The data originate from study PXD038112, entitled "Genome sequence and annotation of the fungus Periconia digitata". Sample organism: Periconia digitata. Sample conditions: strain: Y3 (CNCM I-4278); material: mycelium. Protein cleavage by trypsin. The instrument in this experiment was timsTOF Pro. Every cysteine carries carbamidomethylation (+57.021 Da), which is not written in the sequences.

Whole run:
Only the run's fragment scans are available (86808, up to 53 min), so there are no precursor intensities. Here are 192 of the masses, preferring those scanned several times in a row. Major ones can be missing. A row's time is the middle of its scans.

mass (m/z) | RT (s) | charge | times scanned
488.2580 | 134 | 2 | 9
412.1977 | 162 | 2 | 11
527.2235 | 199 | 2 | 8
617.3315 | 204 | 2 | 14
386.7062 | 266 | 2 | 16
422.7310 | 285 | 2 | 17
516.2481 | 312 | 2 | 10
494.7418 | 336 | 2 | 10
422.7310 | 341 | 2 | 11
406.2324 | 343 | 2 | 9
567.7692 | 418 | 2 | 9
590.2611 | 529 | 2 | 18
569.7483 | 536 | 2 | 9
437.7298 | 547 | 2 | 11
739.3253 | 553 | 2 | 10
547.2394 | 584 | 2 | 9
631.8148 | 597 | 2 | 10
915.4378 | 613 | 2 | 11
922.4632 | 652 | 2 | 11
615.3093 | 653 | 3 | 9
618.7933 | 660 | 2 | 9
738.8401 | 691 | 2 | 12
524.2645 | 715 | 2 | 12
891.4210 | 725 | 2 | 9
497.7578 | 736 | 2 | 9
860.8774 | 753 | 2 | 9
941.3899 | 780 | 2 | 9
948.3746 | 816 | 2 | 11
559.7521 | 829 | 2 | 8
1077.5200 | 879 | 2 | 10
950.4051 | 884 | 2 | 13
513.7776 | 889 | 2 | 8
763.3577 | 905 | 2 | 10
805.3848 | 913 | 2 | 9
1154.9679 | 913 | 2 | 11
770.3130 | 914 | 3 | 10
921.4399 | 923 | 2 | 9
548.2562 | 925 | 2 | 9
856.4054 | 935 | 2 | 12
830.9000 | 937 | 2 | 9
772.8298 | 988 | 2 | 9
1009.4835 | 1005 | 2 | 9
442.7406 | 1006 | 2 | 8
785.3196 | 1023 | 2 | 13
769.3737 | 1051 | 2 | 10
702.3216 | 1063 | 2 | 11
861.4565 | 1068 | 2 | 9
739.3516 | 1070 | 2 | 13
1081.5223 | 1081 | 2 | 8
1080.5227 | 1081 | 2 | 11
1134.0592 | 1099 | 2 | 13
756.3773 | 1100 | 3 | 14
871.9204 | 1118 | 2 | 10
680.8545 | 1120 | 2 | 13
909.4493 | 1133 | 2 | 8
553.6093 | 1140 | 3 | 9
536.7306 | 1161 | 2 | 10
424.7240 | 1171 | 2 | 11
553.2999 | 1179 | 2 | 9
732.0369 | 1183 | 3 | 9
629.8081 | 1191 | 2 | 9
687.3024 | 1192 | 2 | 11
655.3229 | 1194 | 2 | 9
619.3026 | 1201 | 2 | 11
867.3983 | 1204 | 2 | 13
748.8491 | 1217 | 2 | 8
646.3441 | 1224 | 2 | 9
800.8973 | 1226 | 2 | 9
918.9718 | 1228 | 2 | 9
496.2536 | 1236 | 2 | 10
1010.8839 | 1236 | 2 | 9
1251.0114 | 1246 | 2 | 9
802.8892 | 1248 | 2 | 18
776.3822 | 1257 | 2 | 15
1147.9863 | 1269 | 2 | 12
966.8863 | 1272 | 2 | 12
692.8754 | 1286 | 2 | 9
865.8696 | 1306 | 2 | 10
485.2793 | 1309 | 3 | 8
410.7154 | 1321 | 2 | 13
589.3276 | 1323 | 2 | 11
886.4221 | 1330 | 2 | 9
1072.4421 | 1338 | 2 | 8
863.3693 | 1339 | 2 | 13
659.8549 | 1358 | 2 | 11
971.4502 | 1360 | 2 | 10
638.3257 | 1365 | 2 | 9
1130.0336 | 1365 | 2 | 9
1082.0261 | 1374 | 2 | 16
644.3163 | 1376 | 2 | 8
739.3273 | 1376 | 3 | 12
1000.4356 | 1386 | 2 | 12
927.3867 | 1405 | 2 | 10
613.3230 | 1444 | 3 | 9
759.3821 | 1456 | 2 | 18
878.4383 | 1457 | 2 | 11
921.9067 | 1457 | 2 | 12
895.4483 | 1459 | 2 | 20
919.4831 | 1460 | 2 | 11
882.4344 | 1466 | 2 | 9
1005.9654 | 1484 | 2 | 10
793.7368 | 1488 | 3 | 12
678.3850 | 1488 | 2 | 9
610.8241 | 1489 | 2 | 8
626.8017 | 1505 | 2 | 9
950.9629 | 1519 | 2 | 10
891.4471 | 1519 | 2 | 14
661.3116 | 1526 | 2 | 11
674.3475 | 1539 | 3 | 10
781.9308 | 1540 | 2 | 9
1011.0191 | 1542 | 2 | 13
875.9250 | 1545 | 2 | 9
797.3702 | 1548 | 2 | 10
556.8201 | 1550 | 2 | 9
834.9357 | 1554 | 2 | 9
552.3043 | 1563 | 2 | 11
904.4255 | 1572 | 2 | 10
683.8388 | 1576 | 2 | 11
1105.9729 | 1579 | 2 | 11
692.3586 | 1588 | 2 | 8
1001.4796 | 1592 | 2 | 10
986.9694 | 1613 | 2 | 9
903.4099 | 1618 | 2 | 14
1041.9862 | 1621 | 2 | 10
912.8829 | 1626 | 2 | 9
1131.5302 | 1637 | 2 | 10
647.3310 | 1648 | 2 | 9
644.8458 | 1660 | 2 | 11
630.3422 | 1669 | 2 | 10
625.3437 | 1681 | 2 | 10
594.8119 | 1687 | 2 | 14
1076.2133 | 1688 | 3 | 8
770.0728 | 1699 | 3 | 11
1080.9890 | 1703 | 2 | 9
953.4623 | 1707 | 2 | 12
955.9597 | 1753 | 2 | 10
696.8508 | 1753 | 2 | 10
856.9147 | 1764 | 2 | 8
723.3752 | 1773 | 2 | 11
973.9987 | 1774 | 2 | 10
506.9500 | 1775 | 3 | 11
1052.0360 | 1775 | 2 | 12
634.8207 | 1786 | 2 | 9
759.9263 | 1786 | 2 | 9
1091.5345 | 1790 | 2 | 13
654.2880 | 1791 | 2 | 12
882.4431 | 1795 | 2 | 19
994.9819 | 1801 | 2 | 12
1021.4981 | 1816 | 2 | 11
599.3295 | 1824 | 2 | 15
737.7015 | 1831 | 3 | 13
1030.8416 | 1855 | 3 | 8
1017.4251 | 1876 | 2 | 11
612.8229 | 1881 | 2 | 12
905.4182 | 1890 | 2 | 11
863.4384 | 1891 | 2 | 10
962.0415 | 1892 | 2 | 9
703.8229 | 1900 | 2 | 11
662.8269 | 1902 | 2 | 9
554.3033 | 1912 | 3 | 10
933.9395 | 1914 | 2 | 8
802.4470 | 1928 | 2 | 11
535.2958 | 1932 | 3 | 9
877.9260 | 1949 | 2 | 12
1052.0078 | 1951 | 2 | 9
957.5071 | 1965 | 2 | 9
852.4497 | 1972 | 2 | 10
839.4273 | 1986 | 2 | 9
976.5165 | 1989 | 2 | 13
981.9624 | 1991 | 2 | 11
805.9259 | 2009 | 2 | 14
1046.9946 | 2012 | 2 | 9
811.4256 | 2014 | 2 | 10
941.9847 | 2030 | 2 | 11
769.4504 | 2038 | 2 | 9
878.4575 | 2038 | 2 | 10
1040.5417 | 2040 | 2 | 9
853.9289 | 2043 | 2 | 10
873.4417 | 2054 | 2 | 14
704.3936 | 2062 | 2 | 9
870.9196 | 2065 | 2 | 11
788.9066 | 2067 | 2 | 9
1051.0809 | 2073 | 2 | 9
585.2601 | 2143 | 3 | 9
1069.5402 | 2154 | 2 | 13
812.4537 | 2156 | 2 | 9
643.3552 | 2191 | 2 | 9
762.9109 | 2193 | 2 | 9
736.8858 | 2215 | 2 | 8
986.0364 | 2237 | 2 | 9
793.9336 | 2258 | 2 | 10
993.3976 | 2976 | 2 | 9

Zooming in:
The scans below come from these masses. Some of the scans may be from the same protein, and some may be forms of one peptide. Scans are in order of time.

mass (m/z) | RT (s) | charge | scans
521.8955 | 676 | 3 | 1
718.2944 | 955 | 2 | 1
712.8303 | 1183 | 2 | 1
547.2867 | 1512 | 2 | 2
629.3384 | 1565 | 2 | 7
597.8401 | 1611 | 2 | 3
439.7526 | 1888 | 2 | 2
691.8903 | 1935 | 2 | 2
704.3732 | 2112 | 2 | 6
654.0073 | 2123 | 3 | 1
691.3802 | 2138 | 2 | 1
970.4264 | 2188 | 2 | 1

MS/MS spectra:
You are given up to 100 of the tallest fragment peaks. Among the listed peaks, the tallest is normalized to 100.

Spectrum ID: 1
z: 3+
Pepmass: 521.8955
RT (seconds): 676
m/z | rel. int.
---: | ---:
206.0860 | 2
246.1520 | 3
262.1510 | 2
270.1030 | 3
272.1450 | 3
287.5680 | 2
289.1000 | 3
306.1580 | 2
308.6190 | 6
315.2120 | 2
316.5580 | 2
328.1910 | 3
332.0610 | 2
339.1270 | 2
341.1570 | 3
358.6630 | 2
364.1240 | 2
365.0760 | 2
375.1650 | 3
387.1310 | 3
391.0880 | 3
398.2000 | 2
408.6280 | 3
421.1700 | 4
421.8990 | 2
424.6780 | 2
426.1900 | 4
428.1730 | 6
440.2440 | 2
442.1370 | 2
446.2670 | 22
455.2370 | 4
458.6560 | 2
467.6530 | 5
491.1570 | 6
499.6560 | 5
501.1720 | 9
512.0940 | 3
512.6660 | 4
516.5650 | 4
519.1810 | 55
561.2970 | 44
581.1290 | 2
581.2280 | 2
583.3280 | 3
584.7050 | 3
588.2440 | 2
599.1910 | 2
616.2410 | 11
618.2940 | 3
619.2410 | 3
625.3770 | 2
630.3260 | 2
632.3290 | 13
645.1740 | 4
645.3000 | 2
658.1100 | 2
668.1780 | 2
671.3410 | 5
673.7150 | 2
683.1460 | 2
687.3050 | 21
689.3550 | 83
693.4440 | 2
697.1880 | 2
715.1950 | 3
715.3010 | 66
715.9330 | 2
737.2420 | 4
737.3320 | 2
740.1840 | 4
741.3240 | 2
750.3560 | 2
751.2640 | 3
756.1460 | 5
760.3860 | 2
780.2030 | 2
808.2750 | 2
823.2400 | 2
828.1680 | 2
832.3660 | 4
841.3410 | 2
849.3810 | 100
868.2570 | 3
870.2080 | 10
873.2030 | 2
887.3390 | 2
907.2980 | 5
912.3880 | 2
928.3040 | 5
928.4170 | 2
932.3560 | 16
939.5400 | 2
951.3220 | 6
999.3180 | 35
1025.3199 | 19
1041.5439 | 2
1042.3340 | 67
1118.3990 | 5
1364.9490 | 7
Best candidate: KDDCPVCGADTVAR
Match confidence: 99%
From: NEDD8-activating enzyme E1 catalytic subunit (PDIGIT_LOCUS1764, A0A9W4XEG2)
Assigned peaks: y2 246.15; y5-H2O++ 272.15; b5++ 308.62; y3-NH3 328.19; internal DDC 391.09; y4 446.27; b4-H2O 501.17; b4 519.18; y5 561.30; b5 616.24; y6 632.33; y7-H2O 671.34; a6 687.31; y7 689.36; b6 715.30; y8-NH3 832.37; y8 849.38; b8 932.36; b10 1118.40

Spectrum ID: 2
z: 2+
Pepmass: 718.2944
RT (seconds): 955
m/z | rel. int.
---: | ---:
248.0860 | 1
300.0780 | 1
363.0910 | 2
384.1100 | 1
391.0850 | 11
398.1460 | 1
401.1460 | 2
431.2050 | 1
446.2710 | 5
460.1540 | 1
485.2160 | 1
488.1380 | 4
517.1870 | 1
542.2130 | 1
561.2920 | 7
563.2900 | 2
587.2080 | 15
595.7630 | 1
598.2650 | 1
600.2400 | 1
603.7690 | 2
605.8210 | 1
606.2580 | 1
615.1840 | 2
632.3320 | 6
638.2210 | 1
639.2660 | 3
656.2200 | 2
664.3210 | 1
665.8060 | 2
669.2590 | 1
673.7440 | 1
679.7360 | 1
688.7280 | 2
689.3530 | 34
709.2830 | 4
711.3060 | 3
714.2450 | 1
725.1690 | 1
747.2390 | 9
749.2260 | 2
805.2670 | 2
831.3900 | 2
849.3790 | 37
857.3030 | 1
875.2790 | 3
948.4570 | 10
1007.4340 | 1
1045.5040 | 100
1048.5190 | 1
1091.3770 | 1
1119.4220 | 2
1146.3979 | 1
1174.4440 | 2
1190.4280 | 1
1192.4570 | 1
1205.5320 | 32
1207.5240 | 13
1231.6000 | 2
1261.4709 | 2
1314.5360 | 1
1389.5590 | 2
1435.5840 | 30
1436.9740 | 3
Relative to scan 1, the neutral mass is about 128.09 Da lighter. Recurring here: scan 1's y4, y5, y6, y7 and y8. Shifted by that mass: that scan's b4 to 391.09 (b3 here), b5 to 488.14 (b4 here), b6 to 587.21 (b5 here).
Best candidate: DDCPVCGADTVAR
Match confidence: 99%
From: NEDD8-activating enzyme E1 catalytic subunit (PDIGIT_LOCUS1764, A0A9W4XEG2)
Assigned peaks: a3 363.09; b3 391.09; y4 446.27; internal PVCGA 485.22; b4 488.14; internal CPVC 517.19; y5 561.29; b5 587.21; internal PVCGAD 600.24; y6 632.33; y7 689.35; prec-H2O++ 709.28; b6 747.24; y8-H2O 831.39; y8 849.38; b8-H2O 857.30; b8 875.28; y9 948.46; y10 1045.50; b10 1091.38; b11 1190.43; y11 1205.53; b12 1261.47; prec 1435.58

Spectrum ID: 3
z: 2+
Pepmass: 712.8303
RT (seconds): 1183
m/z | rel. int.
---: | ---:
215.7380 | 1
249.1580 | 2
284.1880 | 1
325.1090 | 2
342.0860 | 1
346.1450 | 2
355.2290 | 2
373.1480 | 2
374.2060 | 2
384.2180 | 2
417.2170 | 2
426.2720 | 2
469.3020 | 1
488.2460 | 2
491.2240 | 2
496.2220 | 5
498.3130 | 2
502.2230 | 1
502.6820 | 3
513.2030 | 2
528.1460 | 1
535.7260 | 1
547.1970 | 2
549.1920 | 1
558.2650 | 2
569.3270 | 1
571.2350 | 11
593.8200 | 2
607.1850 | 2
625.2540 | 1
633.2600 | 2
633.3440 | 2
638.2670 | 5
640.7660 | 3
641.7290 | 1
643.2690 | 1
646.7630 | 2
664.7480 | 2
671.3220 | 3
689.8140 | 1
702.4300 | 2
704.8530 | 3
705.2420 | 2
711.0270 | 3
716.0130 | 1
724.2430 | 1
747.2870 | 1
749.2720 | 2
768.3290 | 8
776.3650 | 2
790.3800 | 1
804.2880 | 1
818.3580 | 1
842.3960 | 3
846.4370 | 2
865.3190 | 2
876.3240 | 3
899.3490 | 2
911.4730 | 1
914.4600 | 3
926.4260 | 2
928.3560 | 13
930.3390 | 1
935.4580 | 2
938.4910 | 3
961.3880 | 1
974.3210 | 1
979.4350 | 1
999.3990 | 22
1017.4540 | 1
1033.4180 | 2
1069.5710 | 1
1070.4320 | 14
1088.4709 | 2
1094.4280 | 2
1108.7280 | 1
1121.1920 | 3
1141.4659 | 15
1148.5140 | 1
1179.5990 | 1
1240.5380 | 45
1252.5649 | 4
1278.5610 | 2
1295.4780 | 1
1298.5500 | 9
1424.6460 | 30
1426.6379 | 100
Best candidate: AIVAAACCNEAFK
Match confidence: 99%
From: NEDD8-activating enzyme E1 catalytic subunit (PDIGIT_LOCUS1764, A0A9W4XEG2)
Assigned peaks: b4 355.23; b5 426.27; y9++ 535.73; y10++ 571.24; y6 768.33; y7 928.36; y8 999.40; y9 1070.43; y10 1141.47; y11 1240.54; b12 1278.56

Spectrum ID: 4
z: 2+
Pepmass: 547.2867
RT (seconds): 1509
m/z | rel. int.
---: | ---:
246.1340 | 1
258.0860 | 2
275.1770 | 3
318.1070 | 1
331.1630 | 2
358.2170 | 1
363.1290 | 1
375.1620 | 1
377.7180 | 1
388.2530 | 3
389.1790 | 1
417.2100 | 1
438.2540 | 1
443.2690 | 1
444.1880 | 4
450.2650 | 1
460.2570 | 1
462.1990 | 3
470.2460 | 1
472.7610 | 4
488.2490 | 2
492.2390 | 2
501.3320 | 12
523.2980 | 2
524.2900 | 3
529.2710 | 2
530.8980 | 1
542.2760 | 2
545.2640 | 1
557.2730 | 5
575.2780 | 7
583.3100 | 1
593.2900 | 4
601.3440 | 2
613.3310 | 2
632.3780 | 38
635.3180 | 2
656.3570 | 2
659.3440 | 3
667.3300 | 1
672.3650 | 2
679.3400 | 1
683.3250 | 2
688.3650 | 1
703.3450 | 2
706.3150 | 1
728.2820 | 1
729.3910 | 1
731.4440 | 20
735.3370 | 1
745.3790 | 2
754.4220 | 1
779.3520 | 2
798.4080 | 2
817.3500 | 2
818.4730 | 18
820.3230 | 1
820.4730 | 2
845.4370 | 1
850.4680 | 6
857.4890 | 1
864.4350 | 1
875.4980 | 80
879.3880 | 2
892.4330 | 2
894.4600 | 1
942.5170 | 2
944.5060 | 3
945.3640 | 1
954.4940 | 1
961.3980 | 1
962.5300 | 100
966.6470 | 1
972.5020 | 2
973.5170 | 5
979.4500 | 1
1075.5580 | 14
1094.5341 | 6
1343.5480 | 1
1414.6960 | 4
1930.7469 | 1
Best candidate: MSGSVMLIGAK
Match confidence: 99%
From: YCII-related domain-containing protein (PDIGIT_LOCUS11412, A0A9W4XNC8)
Assigned peaks: b3-H2O 258.09; b4 363.13; y4 388.25; y9++ 438.25; b5-H2O 444.19; b5 462.20; y10-H2O++ 472.76; y5 501.33; y6 632.38; b7 706.32; y7 731.44; y8 818.47; y9-H2O 857.49; y9 875.50; y10-H2O 944.51; y10 962.53

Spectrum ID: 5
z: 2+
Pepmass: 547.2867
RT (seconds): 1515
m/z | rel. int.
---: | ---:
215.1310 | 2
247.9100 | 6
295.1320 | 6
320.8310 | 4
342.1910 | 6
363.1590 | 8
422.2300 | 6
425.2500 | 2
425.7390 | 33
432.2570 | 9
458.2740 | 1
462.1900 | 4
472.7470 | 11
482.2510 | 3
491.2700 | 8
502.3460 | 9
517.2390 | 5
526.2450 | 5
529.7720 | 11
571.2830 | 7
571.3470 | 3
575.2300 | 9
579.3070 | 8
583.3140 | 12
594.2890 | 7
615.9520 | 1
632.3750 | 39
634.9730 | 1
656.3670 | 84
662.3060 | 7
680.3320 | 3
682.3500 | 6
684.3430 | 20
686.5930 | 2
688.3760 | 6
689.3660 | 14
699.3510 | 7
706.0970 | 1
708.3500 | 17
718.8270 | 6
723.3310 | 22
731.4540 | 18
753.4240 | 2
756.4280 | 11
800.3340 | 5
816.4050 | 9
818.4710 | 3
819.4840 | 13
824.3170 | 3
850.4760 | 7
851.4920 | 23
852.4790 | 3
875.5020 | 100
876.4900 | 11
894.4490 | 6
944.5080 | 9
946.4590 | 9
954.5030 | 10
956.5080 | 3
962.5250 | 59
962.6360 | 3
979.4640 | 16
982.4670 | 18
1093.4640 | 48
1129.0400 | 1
The same precursor as scan 4 and at about the same time. The peaks in common include scan 4's b5, y6, y7, y8, y9 and y10.
Best candidate: MSGSVMLIGAK
Match confidence: 99%
From: YCII-related domain-containing protein (PDIGIT_LOCUS11412, A0A9W4XNC8)
Assigned peaks: b5 462.19; b6-H2O 575.23; y6 632.38; y7 731.45; y8 818.47; y9 875.50; y10-H2O 944.51; y10 962.53

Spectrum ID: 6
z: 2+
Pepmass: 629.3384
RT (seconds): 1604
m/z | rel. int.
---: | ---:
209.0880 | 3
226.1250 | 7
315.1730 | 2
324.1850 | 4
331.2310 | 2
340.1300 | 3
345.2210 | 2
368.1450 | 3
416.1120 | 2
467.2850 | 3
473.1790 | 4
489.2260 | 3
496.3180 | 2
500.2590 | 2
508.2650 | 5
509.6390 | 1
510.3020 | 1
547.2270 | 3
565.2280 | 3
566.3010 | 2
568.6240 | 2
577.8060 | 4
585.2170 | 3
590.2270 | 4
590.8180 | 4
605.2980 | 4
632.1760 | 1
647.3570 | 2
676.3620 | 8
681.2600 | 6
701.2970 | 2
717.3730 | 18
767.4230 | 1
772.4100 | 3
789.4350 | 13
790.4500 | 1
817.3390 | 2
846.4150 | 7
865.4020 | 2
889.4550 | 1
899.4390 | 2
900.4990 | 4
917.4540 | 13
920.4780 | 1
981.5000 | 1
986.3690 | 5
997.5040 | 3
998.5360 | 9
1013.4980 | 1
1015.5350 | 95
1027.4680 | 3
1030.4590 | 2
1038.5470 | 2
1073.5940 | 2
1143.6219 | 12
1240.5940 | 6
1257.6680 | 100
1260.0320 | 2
Best candidate: unassigned

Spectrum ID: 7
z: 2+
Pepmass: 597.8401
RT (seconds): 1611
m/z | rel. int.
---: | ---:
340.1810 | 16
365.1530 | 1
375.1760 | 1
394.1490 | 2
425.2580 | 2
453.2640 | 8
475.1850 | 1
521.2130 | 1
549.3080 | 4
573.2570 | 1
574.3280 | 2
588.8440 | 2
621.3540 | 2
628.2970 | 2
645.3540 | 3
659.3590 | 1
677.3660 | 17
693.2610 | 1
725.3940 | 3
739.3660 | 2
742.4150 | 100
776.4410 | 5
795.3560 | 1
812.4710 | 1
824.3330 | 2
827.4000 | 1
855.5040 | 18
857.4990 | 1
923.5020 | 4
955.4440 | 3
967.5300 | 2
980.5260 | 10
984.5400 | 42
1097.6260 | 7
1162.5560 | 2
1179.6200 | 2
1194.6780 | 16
Best candidate: PIEIPANATLR
Match confidence: 99%
From: NEDD8-activating enzyme E1 catalytic subunit (PDIGIT_LOCUS1764, A0A9W4XEG2)
Assigned peaks: b3 340.18; b4 453.26; y10++ 549.31; y5 574.33; prec-H2O++ 588.84; b6 621.35; y6 645.35; y7-NH3 725.39; y7 742.42; y8 855.50; y9-NH3 967.53; y9 984.54; y10 1097.63; prec 1194.68

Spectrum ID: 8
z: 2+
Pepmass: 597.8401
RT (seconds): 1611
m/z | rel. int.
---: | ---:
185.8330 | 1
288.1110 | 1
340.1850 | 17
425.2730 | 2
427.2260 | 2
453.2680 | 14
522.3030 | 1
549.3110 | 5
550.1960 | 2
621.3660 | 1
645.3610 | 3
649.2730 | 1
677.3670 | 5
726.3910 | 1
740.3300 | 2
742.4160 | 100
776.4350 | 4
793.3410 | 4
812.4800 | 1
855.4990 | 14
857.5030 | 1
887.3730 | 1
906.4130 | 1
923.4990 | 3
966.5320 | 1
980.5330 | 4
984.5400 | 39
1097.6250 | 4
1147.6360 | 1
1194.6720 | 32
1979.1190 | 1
Same precursor as scan 7 and at about the same time. Shared peaks include scan 7's b3, b4, y6, y7, y8, y9, y10 and y10++.
Best candidate: PIEIPANATLR
Match confidence: 99%
From: NEDD8-activating enzyme E1 catalytic subunit (PDIGIT_LOCUS1764, A0A9W4XEG2)
Assigned peaks: b3 340.19; a4 425.27; b4 453.27; y10++ 549.31; y6 645.36; y7 742.42; y8 855.50; y9-H2O 966.53; y9 984.54; y10 1097.63; prec 1194.67

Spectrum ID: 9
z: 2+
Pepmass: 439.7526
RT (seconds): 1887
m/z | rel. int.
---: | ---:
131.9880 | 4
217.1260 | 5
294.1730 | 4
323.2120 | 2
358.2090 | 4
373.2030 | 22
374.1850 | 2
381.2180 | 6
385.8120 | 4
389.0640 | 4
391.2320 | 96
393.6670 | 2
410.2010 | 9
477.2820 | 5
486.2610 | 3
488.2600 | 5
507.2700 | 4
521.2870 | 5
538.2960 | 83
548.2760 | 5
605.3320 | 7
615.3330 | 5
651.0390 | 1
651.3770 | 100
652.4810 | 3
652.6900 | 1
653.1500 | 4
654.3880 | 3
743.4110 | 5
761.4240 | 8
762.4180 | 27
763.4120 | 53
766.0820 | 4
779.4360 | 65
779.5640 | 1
Best candidate: VQIFPFK
Match confidence: 95%
From: YCII-related domain-containing protein (PDIGIT_LOCUS11412, A0A9W4XNC8)
Assigned peaks: b3-H2O 323.21; y3 391.23; y4 538.30; y5 651.38; y6-NH3 762.42; y6 779.44

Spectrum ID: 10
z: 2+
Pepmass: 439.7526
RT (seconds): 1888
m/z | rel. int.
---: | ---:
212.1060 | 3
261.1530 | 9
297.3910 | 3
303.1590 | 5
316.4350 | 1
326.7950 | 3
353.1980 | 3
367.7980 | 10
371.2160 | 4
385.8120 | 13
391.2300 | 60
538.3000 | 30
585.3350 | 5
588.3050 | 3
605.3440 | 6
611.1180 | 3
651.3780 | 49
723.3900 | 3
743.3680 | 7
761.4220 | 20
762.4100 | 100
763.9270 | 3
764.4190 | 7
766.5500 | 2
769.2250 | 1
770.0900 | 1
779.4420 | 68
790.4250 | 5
The same precursor as scan 9 and at about the same time. Shared peaks include scan 9's y3, y4, y5 and y6.
Best candidate: VQIFPFK
Match confidence: 99%
From: YCII-related domain-containing protein (PDIGIT_LOCUS11412, A0A9W4XNC8)
Assigned peaks: y3 391.23; y4 538.30; b5 585.34; y5 651.38; y6-NH3 762.41; y6 779.44

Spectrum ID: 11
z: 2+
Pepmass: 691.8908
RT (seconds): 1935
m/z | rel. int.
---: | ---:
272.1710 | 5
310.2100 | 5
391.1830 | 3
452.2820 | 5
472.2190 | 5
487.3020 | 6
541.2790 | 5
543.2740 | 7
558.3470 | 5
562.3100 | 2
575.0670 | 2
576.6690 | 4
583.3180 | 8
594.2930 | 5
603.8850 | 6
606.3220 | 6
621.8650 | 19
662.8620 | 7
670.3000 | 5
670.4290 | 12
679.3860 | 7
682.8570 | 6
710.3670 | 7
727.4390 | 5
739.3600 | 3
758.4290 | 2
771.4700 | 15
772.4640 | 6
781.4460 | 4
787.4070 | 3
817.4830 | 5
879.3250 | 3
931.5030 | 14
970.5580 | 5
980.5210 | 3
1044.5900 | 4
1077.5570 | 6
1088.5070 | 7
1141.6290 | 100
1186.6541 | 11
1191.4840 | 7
Best candidate: AAVPLCTLATIPR
Match confidence: 99%
From: NEDD8-activating enzyme E1 catalytic subunit (PDIGIT_LOCUS1764, A0A9W4XEG2)
Assigned peaks: y2 272.17; internal VPL 310.21; b5 452.28; internal PLCT 472.22; y10-H2O++ 562.31; y6 670.43; y7 771.47; y8 931.50; b10-H2O 980.52; y9 1044.59; y10 1141.63

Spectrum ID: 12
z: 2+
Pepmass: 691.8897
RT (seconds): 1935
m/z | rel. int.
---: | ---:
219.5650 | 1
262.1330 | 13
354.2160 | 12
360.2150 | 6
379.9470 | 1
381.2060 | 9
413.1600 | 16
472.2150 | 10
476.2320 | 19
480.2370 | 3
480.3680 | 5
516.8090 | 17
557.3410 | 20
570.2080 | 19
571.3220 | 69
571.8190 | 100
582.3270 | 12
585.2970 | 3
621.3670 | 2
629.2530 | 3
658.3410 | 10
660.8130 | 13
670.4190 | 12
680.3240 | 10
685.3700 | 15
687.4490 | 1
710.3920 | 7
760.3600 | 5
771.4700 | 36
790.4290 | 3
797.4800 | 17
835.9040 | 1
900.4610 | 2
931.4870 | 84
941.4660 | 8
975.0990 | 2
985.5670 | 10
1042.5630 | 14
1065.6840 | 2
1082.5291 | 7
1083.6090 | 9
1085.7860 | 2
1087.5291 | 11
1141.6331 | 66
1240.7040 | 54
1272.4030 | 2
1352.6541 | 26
Same precursor as scan 11 and at about the same time. Recurring here: that scan's y6, y7, y8 and y10.
Best candidate: AAVPLCTLATIPR
Match confidence: 99%
From: NEDD8-activating enzyme E1 catalytic subunit (PDIGIT_LOCUS1764, A0A9W4XEG2)
Assigned peaks: y5 557.34; y10++ 571.32; y6 670.42; y7 771.47; y8 931.49; y10 1141.63; y11 1240.70

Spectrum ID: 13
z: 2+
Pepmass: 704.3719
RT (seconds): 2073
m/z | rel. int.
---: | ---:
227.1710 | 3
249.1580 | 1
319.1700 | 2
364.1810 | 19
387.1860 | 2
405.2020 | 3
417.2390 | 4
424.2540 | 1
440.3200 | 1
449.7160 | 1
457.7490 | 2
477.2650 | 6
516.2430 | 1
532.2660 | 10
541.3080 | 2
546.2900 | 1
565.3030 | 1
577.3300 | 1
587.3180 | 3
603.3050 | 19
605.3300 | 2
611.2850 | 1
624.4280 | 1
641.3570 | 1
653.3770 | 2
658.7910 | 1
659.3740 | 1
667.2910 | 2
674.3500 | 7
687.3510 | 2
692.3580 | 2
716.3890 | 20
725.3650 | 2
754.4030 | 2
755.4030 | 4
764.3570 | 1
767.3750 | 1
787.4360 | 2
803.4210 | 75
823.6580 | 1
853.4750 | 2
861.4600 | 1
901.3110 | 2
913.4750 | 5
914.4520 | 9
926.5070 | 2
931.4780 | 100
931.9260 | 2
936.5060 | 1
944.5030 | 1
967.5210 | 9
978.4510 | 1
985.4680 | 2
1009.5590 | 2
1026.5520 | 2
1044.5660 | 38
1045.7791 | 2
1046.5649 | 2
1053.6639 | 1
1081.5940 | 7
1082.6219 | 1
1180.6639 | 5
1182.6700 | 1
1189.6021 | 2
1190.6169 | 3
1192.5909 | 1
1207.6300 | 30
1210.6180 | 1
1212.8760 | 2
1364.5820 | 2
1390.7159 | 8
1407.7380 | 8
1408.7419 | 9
Best candidate: SLYIQSLADLER
Match confidence: 99%
From: NEDD8-activating enzyme E1 catalytic subunit (PDIGIT_LOCUS1764, A0A9W4XEG2)
Assigned peaks: b3 364.18; internal SLAD 387.19; y3 417.24; b4 477.27; y4 532.27; a5 577.33; b5-H2O 587.32; y5 603.31; b5 605.33; b6-H2O 674.35; b6 692.36; y6 716.39; b7-H2O 787.44; y7 803.42; y8-H2O 913.48; y8-NH3 914.45; y8 931.48; y9-H2O 1026.55; y9 1044.57; y10-H2O 1189.60; y10-NH3 1190.62; y10 1207.63; prec 1407.74; prec 13C 1408.74

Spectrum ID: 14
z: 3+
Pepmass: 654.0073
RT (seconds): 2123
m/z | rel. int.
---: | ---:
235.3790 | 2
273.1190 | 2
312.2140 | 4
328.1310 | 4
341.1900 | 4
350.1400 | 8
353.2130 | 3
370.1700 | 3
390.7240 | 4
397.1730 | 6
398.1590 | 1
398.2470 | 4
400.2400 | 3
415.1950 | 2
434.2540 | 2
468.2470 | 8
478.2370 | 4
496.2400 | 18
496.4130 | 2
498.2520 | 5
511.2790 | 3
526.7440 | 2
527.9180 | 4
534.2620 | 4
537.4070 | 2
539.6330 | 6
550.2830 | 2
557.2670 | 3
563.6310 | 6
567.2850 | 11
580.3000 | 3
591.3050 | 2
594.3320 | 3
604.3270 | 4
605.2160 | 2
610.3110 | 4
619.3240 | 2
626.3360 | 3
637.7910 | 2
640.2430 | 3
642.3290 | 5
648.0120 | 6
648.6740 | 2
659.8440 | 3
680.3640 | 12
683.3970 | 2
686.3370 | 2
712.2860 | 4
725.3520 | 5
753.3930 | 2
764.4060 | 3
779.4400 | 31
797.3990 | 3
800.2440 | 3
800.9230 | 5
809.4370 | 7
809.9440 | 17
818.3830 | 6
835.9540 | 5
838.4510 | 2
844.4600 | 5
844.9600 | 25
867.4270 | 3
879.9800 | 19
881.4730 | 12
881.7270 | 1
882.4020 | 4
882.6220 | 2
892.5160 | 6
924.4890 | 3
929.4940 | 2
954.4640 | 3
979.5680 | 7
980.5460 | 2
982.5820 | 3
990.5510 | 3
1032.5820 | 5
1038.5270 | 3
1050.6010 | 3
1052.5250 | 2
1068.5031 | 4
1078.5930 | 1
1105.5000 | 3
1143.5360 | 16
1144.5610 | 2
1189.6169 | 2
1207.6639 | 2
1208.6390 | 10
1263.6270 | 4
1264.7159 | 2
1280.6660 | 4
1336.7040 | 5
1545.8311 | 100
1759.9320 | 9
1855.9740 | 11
Best candidate: NSAAAPLQEWLVIAPDHK
Match confidence: 99%
From: YCII-related domain-containing protein (PDIGIT_LOCUS11412, A0A9W4XNC8)
Assigned peaks: b3 273.12; b5 415.20; internal PLQE 468.25; y4-H2O 478.24; internal LQEW 557.27; y5 567.29; y10++ 604.33; prec-H2O+++ 648.01; y11-NH3++ 659.84; y6 680.36; b8 753.39; y13-H2O++ 764.41; y7 779.44; y15-NH3++ 835.95; y15++ 844.46; y16++ 879.98; y8 892.52; b10 1068.50; y9 1078.59; y10-H2O 1189.62; y10 1207.66; b12-NH3 1263.63; b12 1280.67; y13 1545.83

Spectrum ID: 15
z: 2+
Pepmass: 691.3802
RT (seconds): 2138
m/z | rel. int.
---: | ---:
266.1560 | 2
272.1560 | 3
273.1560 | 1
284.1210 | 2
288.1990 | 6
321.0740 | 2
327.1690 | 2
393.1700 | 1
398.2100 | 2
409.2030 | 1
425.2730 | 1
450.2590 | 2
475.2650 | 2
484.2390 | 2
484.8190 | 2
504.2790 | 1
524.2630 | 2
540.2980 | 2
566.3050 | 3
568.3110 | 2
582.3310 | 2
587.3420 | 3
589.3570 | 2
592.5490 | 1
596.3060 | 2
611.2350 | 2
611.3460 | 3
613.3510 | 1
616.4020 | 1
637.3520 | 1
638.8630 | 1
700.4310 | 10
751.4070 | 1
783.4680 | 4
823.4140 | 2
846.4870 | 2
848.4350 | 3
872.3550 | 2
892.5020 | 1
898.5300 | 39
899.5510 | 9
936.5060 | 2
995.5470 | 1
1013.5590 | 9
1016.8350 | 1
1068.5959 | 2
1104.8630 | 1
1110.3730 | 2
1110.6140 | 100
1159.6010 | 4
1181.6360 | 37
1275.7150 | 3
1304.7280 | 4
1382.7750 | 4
Best candidate: SLAPDPTLLADIR
Match confidence: 99%
From: Very long-chain fatty acid transport protein (PDIGIT_LOCUS8728, A0A9W4XL62)
Assigned peaks: b3 272.16; internal APD 284.12; y2 288.20; internal PTLL 425.27; b5 484.24; y11-H2O++ 582.33; y5 587.34; internal PDPTLL 637.35; y12-H2O++ 638.86; y6 700.43; y7-H2O 783.47; y8 898.53; y9-H2O 995.55; y9 1013.56; y10 1110.61; y11 1181.64

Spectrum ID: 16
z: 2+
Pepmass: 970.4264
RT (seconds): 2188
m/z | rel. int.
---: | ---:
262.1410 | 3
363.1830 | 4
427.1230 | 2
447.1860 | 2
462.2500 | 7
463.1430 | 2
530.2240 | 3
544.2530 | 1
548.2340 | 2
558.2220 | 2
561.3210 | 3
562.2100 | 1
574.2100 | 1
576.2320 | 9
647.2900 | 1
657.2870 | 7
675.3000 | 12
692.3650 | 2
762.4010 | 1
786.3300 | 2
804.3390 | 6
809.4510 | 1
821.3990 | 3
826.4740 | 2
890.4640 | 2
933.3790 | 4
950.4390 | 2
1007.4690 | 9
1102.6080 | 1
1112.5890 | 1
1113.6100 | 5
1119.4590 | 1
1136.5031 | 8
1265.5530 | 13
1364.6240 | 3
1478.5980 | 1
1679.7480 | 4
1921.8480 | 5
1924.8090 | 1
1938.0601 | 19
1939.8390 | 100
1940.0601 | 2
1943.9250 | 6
Best candidate: EMSDLVEEGEEMVVTDK
Match confidence: 99%
From: NEDD8-activating enzyme E1 catalytic subunit (PDIGIT_LOCUS1764, A0A9W4XEG2)
Assigned peaks: y2 262.14; y3 363.18; internal MSDL 447.19; y4 462.25; b4 463.14; a5 548.23; b5-H2O 558.22; y5 561.32; b5 576.23; b6-H2O 657.29; b6 675.30; y6 692.37; b7-H2O 786.33; b7 804.34; y7 821.40; b8 933.38; y8 950.44; y9 1007.47; b10 1119.46; y10 1136.50; y11 1265.55; y12 1364.62; b13 1478.60; y15 1679.75; prec 1939.84

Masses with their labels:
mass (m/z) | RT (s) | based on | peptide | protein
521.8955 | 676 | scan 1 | KDDCPVCGADTVAR | NEDD8-activating enzyme E1 catalytic subunit (A0A9W4XEG2)
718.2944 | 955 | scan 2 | DDCPVCGADTVAR | NEDD8-activating enzyme E1 catalytic subunit (A0A9W4XEG2)
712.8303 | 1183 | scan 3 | AIVAAACCNEAFK | NEDD8-activating enzyme E1 catalytic subunit (A0A9W4XEG2)
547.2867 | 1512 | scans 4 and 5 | MSGSVMLIGAK | YCII-related domain-containing protein (A0A9W4XNC8)
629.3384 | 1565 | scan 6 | unlabelled | -
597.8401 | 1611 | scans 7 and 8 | PIEIPANATLR | NEDD8-activating enzyme E1 catalytic subunit (A0A9W4XEG2)
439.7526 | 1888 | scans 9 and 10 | VQIFPFK | YCII-related domain-containing protein (A0A9W4XNC8)
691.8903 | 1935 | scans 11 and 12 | AAVPLCTLATIPR | NEDD8-activating enzyme E1 catalytic subunit (A0A9W4XEG2)
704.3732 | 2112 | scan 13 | SLYIQSLADLER | NEDD8-activating enzyme E1 catalytic subunit (A0A9W4XEG2)
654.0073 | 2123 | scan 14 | NSAAAPLQEWLVIAPDHK | YCII-related domain-containing protein (A0A9W4XNC8)
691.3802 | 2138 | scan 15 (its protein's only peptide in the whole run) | SLAPDPTLLADIR | Very long-chain fatty acid transport protein (A0A9W4XL62) (rests on one peptide)
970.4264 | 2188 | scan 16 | EMSDLVEEGEEMVVTDK | NEDD8-activating enzyme E1 catalytic subunit (A0A9W4XEG2)

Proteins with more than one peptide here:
- Scans 1, 2, 3, 7, 8, 11, 12, 13 and 16: 7 peptides of NEDD8-activating enzyme E1 catalytic subunit (PDIGIT_LOCUS1764, A0A9W4XEG2). These scans cover residues 206-218, 289-301, 337-361, 386-397 and 406-422 of its 436 residues.
- Scans 4, 5, 9, 10 and 14: 3 peptides of YCII-related domain-containing protein (PDIGIT_LOCUS11412, A0A9W4XNC8). These scans cover residues 43-60, 106-116 and 141-147 of its 154 residues.